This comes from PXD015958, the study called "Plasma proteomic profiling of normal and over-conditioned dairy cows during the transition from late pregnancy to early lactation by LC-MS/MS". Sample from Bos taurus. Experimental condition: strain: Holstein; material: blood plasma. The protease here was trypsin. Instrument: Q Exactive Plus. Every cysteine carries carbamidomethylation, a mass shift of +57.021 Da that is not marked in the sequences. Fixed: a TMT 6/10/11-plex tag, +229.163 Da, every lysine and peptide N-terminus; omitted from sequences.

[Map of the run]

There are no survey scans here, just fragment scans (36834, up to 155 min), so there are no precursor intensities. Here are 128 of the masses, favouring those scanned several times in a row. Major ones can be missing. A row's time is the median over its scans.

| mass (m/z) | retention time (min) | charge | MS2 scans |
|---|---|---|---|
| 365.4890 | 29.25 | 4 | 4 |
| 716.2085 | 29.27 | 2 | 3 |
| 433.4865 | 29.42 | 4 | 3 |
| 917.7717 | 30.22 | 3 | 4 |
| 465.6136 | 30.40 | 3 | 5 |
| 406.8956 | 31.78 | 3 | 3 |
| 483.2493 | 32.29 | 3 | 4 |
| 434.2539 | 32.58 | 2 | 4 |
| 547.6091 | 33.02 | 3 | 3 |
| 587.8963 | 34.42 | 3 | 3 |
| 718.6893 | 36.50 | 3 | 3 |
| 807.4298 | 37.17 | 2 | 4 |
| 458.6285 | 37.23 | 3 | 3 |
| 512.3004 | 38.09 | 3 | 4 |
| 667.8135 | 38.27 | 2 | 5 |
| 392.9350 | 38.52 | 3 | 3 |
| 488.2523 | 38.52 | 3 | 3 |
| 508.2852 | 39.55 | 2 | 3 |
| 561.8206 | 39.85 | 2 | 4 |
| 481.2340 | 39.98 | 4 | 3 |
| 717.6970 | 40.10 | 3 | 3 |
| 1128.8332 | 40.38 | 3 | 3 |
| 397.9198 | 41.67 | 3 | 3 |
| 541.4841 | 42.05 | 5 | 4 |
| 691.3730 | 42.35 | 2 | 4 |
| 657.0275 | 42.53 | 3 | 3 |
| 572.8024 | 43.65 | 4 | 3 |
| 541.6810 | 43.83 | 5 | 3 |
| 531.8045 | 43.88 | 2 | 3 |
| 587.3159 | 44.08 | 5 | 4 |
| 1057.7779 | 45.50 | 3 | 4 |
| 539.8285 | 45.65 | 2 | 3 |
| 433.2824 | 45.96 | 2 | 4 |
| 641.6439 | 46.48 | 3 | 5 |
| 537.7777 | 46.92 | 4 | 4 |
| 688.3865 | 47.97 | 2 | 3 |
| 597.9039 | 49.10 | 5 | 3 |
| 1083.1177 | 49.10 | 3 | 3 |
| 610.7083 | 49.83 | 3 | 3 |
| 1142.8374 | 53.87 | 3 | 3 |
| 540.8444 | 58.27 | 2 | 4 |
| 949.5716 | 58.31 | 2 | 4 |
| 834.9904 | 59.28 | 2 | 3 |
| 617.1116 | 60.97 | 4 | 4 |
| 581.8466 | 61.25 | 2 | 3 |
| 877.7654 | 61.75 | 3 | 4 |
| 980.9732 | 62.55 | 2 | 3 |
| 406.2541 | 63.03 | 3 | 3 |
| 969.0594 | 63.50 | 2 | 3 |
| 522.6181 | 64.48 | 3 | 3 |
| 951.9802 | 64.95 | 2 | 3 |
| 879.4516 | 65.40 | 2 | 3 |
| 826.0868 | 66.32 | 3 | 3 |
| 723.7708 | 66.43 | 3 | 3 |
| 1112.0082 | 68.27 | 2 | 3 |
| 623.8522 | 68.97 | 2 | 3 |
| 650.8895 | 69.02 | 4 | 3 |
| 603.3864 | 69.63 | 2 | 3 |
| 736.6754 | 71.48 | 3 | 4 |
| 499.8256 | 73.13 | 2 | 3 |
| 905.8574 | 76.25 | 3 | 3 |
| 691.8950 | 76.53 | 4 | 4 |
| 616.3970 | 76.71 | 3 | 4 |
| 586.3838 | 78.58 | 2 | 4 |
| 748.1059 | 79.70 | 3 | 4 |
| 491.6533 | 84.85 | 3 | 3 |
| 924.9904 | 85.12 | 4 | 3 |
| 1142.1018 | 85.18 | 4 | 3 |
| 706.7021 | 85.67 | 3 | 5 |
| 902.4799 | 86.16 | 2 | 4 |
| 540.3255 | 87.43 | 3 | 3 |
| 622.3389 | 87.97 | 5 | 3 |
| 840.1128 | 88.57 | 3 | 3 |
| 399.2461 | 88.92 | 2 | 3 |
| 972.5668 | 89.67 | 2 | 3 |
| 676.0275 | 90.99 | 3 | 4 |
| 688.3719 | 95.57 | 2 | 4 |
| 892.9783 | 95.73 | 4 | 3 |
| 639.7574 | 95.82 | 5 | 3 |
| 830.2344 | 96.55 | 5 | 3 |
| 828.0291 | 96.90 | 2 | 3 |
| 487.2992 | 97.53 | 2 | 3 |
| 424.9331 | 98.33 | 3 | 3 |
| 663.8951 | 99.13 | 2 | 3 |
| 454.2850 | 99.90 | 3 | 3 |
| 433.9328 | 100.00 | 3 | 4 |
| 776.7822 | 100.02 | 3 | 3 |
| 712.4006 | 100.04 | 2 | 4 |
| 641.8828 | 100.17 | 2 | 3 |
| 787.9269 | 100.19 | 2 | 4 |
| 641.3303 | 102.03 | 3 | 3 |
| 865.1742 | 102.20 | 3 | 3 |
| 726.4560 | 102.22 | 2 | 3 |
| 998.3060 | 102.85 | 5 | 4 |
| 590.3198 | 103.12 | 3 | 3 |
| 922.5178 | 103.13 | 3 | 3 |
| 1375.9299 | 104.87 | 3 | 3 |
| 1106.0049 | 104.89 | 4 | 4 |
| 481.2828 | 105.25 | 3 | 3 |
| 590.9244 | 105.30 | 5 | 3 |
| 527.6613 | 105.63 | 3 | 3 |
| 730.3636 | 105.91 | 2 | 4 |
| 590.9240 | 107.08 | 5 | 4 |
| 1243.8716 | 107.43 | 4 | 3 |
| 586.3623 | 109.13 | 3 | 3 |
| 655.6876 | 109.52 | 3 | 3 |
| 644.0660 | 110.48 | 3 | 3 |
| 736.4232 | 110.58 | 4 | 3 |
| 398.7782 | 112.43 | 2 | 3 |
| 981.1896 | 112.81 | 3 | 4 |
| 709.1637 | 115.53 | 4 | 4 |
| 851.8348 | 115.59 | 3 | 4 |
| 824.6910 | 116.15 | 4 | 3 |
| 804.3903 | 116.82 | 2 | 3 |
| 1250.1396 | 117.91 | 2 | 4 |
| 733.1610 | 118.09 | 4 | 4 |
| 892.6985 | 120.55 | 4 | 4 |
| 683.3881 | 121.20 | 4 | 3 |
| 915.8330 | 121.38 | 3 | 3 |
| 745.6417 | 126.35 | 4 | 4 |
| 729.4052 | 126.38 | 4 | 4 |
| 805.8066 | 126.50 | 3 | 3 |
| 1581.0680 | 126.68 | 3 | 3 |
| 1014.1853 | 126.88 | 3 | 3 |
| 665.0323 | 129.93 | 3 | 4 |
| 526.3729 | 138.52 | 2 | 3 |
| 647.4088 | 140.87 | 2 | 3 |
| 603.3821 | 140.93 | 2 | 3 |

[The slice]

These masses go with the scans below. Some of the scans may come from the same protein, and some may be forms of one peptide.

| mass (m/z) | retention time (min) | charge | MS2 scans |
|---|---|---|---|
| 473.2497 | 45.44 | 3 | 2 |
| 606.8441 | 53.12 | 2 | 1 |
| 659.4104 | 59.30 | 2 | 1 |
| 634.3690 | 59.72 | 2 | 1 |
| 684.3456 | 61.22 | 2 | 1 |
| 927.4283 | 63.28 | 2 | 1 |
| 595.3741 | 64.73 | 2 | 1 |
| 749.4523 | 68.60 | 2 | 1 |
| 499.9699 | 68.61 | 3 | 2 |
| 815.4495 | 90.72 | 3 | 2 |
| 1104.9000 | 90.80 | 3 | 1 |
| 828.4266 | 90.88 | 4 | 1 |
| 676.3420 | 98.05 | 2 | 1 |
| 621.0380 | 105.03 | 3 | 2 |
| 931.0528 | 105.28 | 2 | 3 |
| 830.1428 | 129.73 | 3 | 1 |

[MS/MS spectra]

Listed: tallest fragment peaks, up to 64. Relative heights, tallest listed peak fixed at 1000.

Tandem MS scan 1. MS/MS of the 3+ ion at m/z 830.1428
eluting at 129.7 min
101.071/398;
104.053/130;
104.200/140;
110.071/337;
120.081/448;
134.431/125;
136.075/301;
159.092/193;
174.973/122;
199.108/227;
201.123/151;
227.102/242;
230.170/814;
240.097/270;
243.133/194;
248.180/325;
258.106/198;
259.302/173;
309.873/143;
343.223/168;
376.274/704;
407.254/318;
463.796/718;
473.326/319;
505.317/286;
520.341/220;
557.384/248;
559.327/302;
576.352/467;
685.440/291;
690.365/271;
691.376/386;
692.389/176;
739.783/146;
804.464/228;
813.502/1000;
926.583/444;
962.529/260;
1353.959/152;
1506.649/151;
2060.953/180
Rank 1: LTIQQLLEQMVSALDAEK (0.99)
Annotated peaks:
101.071,immonium Q
104.053,immonium M
230.170,cleaved tag
376.274,y1
505.317,y2
557.384,b3
559.327,y3-NH3
576.352,y3
685.440,b4
691.376,y4
804.464,y5
813.502,b5
926.583,b6
962.529,y7

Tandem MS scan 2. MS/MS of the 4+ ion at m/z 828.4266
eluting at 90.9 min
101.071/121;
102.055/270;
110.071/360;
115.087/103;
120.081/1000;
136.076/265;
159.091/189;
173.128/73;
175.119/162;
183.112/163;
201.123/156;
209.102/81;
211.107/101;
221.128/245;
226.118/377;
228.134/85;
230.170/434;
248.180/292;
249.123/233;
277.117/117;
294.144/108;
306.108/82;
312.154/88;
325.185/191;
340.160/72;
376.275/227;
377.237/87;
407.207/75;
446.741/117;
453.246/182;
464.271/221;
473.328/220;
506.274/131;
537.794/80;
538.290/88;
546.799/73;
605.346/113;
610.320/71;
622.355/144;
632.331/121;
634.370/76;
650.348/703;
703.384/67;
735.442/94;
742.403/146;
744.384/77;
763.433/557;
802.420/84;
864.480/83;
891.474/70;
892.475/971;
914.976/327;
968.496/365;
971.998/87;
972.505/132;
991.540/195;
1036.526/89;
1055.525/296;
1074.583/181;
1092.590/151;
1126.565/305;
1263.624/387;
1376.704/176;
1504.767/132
Rank 1: FSWIEVTFENPQVQIHASPEHVVMTR (0.99)
Annotated peaks:
101.071,immonium Q
102.055,immonium E
110.071,immonium H
120.081,immonium F
159.091,immonium W
173.128,VT-CO internal
175.119,y1
183.112,VT-H2O internal
201.123,VT internal
209.102,HA internal
221.128,TF-CO internal
226.118,PQ internal
228.134,QV internal
230.170,cleaved tag
249.123,TF internal
277.117,FE internal
325.185,PQV internal
340.160,NPQ internal
377.237,b1
407.207,y3
453.246,PQVQ internal
464.271,b2
506.274,y4
605.346,y5
610.320,y16+++
622.355,a3
650.348,b3
703.384,PQVQIH internal
735.442,a4
742.403,y6
763.433,b4
802.420,y14++
864.480,a5
892.475,b5
914.976,y16++
968.496,y8
971.998,y17++
972.505,y17++ isotope
991.540,b6
1036.526,y18++
1055.525,y9
1074.583,b7-H2O
1092.590,b7
1126.565,y10
1263.624,y11
1376.704,y12
1504.767,y13

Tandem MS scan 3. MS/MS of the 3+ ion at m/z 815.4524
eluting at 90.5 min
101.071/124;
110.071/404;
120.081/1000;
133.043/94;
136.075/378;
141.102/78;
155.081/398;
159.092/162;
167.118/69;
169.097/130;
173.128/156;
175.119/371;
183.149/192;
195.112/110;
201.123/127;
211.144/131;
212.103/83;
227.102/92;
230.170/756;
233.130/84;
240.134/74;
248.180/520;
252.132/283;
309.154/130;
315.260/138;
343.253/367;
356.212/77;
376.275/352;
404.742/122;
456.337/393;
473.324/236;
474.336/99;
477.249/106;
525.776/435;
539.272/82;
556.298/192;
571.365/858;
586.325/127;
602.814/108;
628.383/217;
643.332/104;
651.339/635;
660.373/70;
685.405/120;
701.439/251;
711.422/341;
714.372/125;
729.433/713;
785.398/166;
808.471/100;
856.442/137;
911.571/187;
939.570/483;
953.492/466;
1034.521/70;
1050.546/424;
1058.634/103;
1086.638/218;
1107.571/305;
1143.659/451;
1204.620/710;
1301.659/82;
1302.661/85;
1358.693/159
Rank 1: LLN[Deamidated]GTPLFGPPGPPAAASPFHR (0.90)
Annotated peaks:
110.071,immonium H
120.081,immonium F
141.102,PA-CO internal
155.081,GP internal
167.118,PP-CO internal
169.097,PA internal
175.119,y1
183.149,PL-CO internal
195.112,PP internal
211.144,PL internal
230.170,cleaved tag
240.134,PAA internal
252.132,GPP internal
309.154,GPPG internal
315.260,a1
343.253,b1
456.337,b2
477.249,y9++
525.776,y10++
539.272,y4-NH3
556.298,y4
571.365,b3
602.814,y12++
628.383,b4
643.332,y5
651.339,y13++
701.439,a5
711.422,b5-H2O
714.372,y6
729.433,b5
785.398,y7
808.471,b6-H2O
856.442,y8
911.571,a7
939.570,b7
953.492,y9
1050.546,y10
1086.638,b8
1107.571,y11
1143.659,b9
1204.620,y12
1358.693,y14

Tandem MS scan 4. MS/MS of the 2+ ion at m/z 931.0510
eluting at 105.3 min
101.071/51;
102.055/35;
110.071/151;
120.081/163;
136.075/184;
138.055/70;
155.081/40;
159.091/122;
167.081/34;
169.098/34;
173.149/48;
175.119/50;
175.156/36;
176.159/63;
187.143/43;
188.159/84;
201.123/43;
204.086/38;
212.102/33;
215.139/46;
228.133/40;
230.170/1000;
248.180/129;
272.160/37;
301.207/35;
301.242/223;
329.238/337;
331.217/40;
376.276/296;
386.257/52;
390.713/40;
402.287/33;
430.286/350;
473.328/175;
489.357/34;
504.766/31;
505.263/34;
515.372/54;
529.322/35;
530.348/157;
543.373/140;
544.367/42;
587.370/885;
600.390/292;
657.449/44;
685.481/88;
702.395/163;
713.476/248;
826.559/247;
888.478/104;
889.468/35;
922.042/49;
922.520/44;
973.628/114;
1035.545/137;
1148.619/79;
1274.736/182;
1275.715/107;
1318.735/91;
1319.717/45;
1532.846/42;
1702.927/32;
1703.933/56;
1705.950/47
Rank 1: VTIGLLFWDGPGK (0.98)
Annotated peaks:
120.081,immonium F
155.081,GP internal
159.091,immonium W
187.143,TI-CO internal
212.102,GPG internal
215.139,TI internal
230.170,cleaved tag
272.160,TIG internal
301.242,a1
329.238,b1
376.276,y1
402.287,a2
430.286,b2
515.372,a3
530.348,y3
543.373,b3
587.370,y4
600.390,b4
685.481,a5
702.395,y5
713.476,b5
826.559,b6
888.478,y6
922.042,precursor-H2O++
973.628,b7
1035.545,y7
1148.619,y8
1274.736,b9
1318.735,y10

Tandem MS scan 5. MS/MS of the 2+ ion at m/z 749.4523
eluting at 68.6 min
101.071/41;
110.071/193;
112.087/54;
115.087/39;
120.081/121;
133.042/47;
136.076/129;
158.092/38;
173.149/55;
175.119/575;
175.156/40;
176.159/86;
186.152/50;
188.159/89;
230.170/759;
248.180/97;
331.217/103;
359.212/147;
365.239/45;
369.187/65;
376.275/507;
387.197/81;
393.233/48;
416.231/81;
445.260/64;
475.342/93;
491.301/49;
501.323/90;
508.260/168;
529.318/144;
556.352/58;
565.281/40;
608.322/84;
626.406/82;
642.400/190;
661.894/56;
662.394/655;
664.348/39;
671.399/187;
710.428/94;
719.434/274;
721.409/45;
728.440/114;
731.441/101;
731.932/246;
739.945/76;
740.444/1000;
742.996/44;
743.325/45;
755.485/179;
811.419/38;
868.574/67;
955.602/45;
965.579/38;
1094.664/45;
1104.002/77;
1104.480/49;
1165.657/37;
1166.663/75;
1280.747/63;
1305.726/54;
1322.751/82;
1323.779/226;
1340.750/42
Rank 1: EGLLLLSRPDR (0.99)
Annotated peaks:
112.087,immonium R-NH3
158.092,y1-NH3
175.119,y1
230.170,cleaved tag
331.217,a1
359.212,b1
369.187,y3-H2O
387.197,y3
416.231,b2
501.323,a3
529.318,b3
556.352,b8++
642.400,b4
662.394,b10++
740.444,precursor-H2O++
755.485,b5
868.574,b6
955.602,b7
1323.779,b10

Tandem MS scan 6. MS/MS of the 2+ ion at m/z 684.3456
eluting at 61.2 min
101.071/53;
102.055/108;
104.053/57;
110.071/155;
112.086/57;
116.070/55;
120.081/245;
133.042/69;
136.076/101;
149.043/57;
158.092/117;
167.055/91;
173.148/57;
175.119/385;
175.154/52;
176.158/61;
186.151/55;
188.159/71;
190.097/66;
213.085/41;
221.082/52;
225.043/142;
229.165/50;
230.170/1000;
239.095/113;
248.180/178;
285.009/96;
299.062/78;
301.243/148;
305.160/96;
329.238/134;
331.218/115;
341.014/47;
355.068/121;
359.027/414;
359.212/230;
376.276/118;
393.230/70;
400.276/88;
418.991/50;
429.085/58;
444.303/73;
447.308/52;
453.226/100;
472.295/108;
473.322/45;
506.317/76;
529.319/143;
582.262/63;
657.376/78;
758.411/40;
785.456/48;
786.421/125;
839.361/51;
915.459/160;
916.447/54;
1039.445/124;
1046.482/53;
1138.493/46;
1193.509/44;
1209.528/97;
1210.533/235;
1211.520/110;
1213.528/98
Rank 1: VAEQEEMFR (0.99)
Annotated peaks:
101.071,immonium Q
102.055,immonium E
104.053,immonium M
112.086,immonium R-NH3
120.081,immonium F
158.092,y1-NH3
175.119,y1
230.170,cleaved tag
301.243,a1
305.160,y2-NH3
329.238,b1
400.276,b2
453.226,y3
529.319,b3
582.262,y4
657.376,b4
786.421,b5
839.361,y6
915.459,b6
1039.445,y8

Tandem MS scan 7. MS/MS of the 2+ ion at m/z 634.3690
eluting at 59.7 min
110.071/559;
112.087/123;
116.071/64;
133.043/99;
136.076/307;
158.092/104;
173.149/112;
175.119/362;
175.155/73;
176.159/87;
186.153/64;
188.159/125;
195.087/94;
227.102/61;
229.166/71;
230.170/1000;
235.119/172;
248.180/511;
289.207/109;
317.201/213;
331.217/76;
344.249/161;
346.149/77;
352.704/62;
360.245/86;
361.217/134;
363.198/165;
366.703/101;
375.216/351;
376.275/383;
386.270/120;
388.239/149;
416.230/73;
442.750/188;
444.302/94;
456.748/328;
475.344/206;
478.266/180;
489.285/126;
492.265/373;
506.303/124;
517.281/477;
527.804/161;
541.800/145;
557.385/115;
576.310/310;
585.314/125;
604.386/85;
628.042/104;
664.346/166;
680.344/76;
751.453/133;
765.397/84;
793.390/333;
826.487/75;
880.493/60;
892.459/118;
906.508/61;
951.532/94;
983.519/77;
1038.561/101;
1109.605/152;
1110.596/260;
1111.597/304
Rank 1: no confident match

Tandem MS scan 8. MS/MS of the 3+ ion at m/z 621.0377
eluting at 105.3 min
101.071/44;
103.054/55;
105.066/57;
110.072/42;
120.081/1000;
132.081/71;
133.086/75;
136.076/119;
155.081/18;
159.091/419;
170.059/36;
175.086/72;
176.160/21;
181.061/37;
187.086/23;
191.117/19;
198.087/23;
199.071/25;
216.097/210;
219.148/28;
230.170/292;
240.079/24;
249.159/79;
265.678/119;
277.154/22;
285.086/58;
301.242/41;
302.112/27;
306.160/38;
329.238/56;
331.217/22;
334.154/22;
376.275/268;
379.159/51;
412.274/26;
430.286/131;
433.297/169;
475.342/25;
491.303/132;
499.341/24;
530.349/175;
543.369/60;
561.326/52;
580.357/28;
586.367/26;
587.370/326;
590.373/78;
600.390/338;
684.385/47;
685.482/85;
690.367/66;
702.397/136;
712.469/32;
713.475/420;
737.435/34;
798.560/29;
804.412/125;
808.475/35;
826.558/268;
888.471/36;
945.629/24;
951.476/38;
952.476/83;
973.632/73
Same neutral mass as scan 4, in a different charge state and at about the same time. Recurring here: scan 4's b5, b6, b7, y1, y3, y4, y5 and y6.
Rank 1: VTIGLLFWDGPGK (0.99)
Annotated peaks:
120.081,immonium F
155.081,GP internal
159.091,immonium W
230.170,cleaved tag
265.678,y3++
301.242,a1
302.112,WD internal
306.160,FW-CO internal
329.238,b1
334.154,FW internal
376.275,y1
412.274,b2-H2O
430.286,b2
433.297,y2
530.349,y3
543.369,b3
587.370,y4
600.390,b4
684.385,y5-H2O
685.482,a5
702.397,y5
713.475,b5
798.560,a6
826.558,b6
888.471,y6
945.629,a7
973.632,b7
Looks chimeric with: TVMENFVAFVDK, charge 3, m/z 620.01; its peaks: y2 491.303, b3 561.326, y3 590.373, b4 690.367, y4 737.435, b5 804.412, y5 808.475, b6 951.476

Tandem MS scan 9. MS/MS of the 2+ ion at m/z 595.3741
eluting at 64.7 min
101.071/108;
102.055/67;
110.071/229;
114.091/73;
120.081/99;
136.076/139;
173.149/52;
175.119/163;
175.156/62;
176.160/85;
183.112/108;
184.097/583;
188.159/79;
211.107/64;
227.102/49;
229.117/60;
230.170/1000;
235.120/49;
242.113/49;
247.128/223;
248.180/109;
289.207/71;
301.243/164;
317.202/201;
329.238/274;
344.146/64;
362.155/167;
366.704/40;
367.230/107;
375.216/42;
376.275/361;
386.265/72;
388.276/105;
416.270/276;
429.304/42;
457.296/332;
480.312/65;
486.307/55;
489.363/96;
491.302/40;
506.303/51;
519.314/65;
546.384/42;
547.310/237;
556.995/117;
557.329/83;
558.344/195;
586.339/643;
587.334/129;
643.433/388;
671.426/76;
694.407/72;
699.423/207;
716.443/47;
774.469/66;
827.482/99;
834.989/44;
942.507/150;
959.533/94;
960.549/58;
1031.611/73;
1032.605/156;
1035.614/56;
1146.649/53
Rank 1: SVMPGLK (0.99)
Annotated peaks:
230.170,cleaved tag
289.207,a1
317.202,b1
376.275,y1
388.276,a2
416.270,b2
489.363,y2
519.314,a3
546.384,y3
547.310,b3
643.433,y4
774.469,y5

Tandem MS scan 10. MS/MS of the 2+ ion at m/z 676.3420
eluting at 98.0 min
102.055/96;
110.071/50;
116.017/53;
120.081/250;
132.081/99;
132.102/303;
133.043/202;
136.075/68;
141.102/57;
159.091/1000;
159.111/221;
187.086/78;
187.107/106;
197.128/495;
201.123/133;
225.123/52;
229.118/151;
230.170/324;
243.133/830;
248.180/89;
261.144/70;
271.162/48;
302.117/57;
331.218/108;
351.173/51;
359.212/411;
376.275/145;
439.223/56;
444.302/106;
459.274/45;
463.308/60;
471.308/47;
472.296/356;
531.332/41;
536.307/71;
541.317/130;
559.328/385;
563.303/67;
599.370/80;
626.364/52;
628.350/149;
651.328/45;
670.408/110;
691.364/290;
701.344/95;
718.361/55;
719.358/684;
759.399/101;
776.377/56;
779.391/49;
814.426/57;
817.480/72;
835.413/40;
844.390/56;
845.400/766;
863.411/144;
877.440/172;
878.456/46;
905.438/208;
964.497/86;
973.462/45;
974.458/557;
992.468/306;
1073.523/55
Rank 1: EISCWSVEL (0.99)
Annotated peaks:
102.055,immonium E
132.102,y1
133.043,immonium C(cam)
159.091,immonium W
159.111,SV-CO internal
187.107,SV internal
201.123,IS internal
229.118,VE internal
230.170,cleaved tag
243.133,y2-H2O
261.144,y2
331.218,a1
359.212,b1
444.302,a2
472.296,b2
531.332,a3
541.317,b3-H2O
559.328,b3
691.364,a4
701.344,b4-H2O
719.358,b4
877.440,a5
905.438,b5
974.458,b6-H2O
992.468,b6
1073.523,b7-H2O
Looks chimeric with: AGLQAFFWVQDCK, charge 3, m/z 676.70; its peaks: y1 376.275, b3 471.308, y2 536.307, b4 599.370, y3 651.328, b5 670.408, y4 779.391, b6 817.480, y5 878.456

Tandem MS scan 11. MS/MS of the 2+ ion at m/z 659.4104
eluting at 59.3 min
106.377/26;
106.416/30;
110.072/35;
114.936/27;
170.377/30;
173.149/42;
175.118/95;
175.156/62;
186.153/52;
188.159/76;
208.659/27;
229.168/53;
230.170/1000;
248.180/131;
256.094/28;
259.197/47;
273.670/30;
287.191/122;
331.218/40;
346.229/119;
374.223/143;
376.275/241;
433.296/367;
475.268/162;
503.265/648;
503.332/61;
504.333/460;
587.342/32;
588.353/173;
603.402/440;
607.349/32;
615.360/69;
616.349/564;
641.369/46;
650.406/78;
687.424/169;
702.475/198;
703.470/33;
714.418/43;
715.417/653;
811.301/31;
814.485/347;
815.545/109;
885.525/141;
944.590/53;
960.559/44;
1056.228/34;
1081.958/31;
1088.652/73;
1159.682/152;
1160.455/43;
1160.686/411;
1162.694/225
Rank 1: GSELVVAGK (0.50); else GSEIVVAGK (0.50)
Mass alone cannot separate the I and L versions.
Annotated peaks, assuming the first:
230.170,cleaved tag
259.197,a1
287.191,b1
346.229,a2
374.223,b2
376.275,y1
433.296,y2
475.268,a3
503.265,b3
504.333,y3
588.353,a4
603.402,y4
616.349,b4
650.406,precursor-H2O++
687.424,a5
702.475,y5
715.417,b5
814.485,b6
815.545,y6
885.525,b7
944.590,y7

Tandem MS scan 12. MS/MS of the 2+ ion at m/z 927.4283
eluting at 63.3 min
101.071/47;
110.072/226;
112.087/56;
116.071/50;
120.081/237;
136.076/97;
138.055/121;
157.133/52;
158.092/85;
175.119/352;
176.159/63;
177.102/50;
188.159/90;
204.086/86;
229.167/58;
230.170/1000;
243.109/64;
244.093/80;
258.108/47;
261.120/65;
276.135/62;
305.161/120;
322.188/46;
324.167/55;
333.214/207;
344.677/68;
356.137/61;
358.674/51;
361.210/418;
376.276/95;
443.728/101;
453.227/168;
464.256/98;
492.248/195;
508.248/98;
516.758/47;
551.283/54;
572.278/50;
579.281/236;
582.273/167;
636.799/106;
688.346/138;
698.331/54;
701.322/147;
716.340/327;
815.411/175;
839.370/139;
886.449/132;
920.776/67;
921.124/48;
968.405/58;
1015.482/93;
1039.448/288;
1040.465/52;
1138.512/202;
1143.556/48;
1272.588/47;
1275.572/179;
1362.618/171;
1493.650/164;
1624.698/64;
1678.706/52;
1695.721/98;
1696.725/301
Relative to scan 6, the neutral mass is about 486.17 Da heavier. Shared peaks include that scan's y1, y3, y4, y6 and y8. Shifted by that mass: that scan's b1 to 815.411 (b5 here), b2 to 886.449 (b6 here), b3 to 1015.482 (b7 here), b4 to 1143.556 (b8 here), b5 to 1272.588 (b9 here).
Rank 1: MMSHVAEQEEMFR (0.99)
Annotated peaks:
101.071,immonium Q
110.072,immonium H
112.087,immonium R-NH3
120.081,immonium F
158.092,y1-NH3
175.119,y1
230.170,cleaved tag
258.108,EQ internal
305.161,y2-NH3
322.188,y2
324.167,SHV internal
333.214,a1
356.137,MSH internal
361.210,b1
443.728,b6++
453.227,y3
464.256,a2
492.248,b2
508.248,b7++
551.283,a3
572.278,b8++
579.281,b3
582.273,y4
636.799,b9++
688.346,a4
698.331,b4-H2O
701.322,b10++
716.340,b4
815.411,b5
839.370,y6
886.449,b6
968.405,y7
1015.482,b7
1039.448,y8
1138.512,y9
1143.556,b8
1272.588,b9
1275.572,y10
1362.618,y11
1493.650,y12

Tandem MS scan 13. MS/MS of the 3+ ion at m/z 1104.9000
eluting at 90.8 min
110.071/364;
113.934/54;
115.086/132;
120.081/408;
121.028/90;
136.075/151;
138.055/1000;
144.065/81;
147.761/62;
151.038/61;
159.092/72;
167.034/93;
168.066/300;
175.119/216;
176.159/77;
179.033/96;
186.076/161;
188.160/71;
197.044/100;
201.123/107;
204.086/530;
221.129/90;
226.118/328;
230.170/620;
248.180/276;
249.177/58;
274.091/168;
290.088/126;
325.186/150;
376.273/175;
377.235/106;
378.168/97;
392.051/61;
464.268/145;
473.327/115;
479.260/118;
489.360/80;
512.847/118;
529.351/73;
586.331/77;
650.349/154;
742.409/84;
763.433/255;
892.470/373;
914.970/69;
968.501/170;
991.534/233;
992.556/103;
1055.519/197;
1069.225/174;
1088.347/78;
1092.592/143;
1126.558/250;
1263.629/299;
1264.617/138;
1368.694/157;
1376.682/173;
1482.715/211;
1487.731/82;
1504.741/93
Rank 1: FSWIEVTFENPQVQIHASPEHVVMTR isolated at M+2 (0.98)
Annotated peaks:
110.071,immonium H
120.081,immonium F
159.092,immonium W
175.119,y1
230.170,cleaved tag
325.186,PQV internal
377.235,b1
464.268,b2
650.349,b3
742.409,y6
763.433,b4
892.470,b5
914.970,y16++
968.501,y8
991.534,b6
1055.519,y9
1092.592,b7
1126.558,y10
1263.629,y11
1368.694,b9
1376.682,y12
1482.715,b10
1487.731,y13-NH3
1504.741,y13

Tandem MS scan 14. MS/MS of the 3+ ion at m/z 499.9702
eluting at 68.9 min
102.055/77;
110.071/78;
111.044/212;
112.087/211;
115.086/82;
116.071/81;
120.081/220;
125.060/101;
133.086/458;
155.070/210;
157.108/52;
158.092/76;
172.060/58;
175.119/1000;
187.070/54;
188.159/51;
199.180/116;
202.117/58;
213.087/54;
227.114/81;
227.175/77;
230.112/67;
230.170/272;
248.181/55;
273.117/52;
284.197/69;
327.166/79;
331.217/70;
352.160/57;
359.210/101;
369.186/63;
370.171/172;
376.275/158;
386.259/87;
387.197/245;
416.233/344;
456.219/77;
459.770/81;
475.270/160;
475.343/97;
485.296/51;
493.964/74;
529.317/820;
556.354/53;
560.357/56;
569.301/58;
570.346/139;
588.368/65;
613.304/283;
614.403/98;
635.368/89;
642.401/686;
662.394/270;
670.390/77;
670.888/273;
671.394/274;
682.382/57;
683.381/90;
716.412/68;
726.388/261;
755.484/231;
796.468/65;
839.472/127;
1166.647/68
The same neutral mass as scan 5, at another charge and at about the same time. Recurring here: scan 5's b2, b3, b4, b5, b8++, b10++, y1 and y3.
Rank 1: EGLLLLSRPDR (0.99)
Annotated peaks:
102.055,immonium E
112.087,immonium R-NH3
157.108,y1-H2O
158.092,y1-NH3
175.119,y1
199.180,LL-CO internal
213.087,PD internal
227.175,LL internal
230.170,cleaved tag
273.117,y2-NH3
284.197,GLL internal
331.217,a1
359.210,b1
369.186,y3-H2O
370.171,y3-NH3
387.197,y3
416.233,b2
456.219,SRPD internal
485.296,y8++
493.964,precursor-H2O+++
529.317,b3
556.354,b8++
570.346,y10++
613.304,y5-NH3
614.403,a4
642.401,b4
662.394,b10++
726.388,y6-NH3
755.484,b5
839.472,y7-NH3

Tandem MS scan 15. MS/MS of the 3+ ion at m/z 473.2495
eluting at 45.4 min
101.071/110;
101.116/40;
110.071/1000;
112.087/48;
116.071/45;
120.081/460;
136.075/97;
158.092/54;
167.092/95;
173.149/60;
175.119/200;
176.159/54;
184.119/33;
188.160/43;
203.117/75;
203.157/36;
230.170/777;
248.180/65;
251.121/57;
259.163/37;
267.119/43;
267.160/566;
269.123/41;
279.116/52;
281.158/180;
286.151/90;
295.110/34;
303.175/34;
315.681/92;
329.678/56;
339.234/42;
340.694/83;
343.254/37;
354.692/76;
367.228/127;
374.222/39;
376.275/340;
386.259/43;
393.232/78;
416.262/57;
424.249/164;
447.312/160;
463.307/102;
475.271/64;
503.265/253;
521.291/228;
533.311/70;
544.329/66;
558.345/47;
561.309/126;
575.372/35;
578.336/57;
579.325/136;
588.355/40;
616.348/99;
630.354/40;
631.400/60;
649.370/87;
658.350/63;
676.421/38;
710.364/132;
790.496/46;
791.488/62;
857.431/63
Rank 1: no confident match

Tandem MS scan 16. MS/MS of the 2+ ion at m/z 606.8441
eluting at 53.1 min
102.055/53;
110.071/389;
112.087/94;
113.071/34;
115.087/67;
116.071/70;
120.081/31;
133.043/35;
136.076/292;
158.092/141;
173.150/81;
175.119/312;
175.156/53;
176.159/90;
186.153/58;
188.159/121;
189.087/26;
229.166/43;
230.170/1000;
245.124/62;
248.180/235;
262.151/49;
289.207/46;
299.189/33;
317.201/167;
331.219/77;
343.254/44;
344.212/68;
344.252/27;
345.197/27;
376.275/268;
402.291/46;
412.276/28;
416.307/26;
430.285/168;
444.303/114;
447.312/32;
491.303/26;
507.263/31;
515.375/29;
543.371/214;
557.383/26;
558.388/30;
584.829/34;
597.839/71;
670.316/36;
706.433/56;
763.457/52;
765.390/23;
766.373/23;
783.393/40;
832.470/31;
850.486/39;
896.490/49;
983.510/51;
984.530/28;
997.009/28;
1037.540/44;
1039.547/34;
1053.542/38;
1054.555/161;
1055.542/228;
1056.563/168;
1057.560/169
Rank 1: TLVYGSTSR (0.75)
Annotated peaks:
112.087,immonium R-NH3
136.076,immonium Y
158.092,y1-NH3
175.119,y1
230.170,cleaved tag
245.124,y2-NH3
262.151,y2
331.219,b1
416.307,a2
444.303,b2
515.375,a3
543.371,b3
597.839,precursor-H2O++
670.316,y6
706.433,b4
763.457,b5
832.470,b6-H2O
850.486,b6

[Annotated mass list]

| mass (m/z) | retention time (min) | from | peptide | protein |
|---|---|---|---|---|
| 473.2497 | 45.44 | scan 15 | no label | - |
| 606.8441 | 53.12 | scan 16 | TLVYGSTSR (uncertain) | - |
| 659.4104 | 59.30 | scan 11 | GSELVVAGK (I or L uncertain) | ITIH4 |
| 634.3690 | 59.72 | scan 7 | no label | - |
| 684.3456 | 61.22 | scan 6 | VAEQEEMFR | ITIH4 |
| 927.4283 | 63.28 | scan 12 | MMSHVAEQEEMFR | ITIH4 |
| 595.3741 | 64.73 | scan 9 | SVMPGLK | ITIH4 |
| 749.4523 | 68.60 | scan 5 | EGLLLLSRPDR | ITIH4 |
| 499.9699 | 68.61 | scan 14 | EGLLLLSRPDR | ITIH4 |
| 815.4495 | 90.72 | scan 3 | LLN[Deamidated]GTPLFGPPGPPAAASPFHR | ITIH4 |
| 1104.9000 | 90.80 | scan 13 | FSWIEVTFENPQVQIHASPEHVVMTR isolated at M+2 | ITIH4 |
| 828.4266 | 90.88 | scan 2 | FSWIEVTFENPQVQIHASPEHVVMTR | ITIH4 |
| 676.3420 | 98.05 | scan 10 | EISCWSVEL | ITIH4 |
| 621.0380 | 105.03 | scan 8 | VTIGLLFWDGPGK | ITIH4 |
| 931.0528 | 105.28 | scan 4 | VTIGLLFWDGPGK | ITIH4 |
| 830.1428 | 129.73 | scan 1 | LTIQQLLEQMVSALDAEK | ITIH4 |

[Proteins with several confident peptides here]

- Scans 1, 2, 3, 4, 5, 6, 8, 9, 10, 11, 12, 13 and 14: 10 peptides of Inter-alpha-trypsin inhibitor heavy chain H4 (ITIH4, Q3T052). These scans cover residues 489-497, 523-535, 552-569, 644-665, 766-791, 806-812, 818-841 and 908-916 of its 916 residues.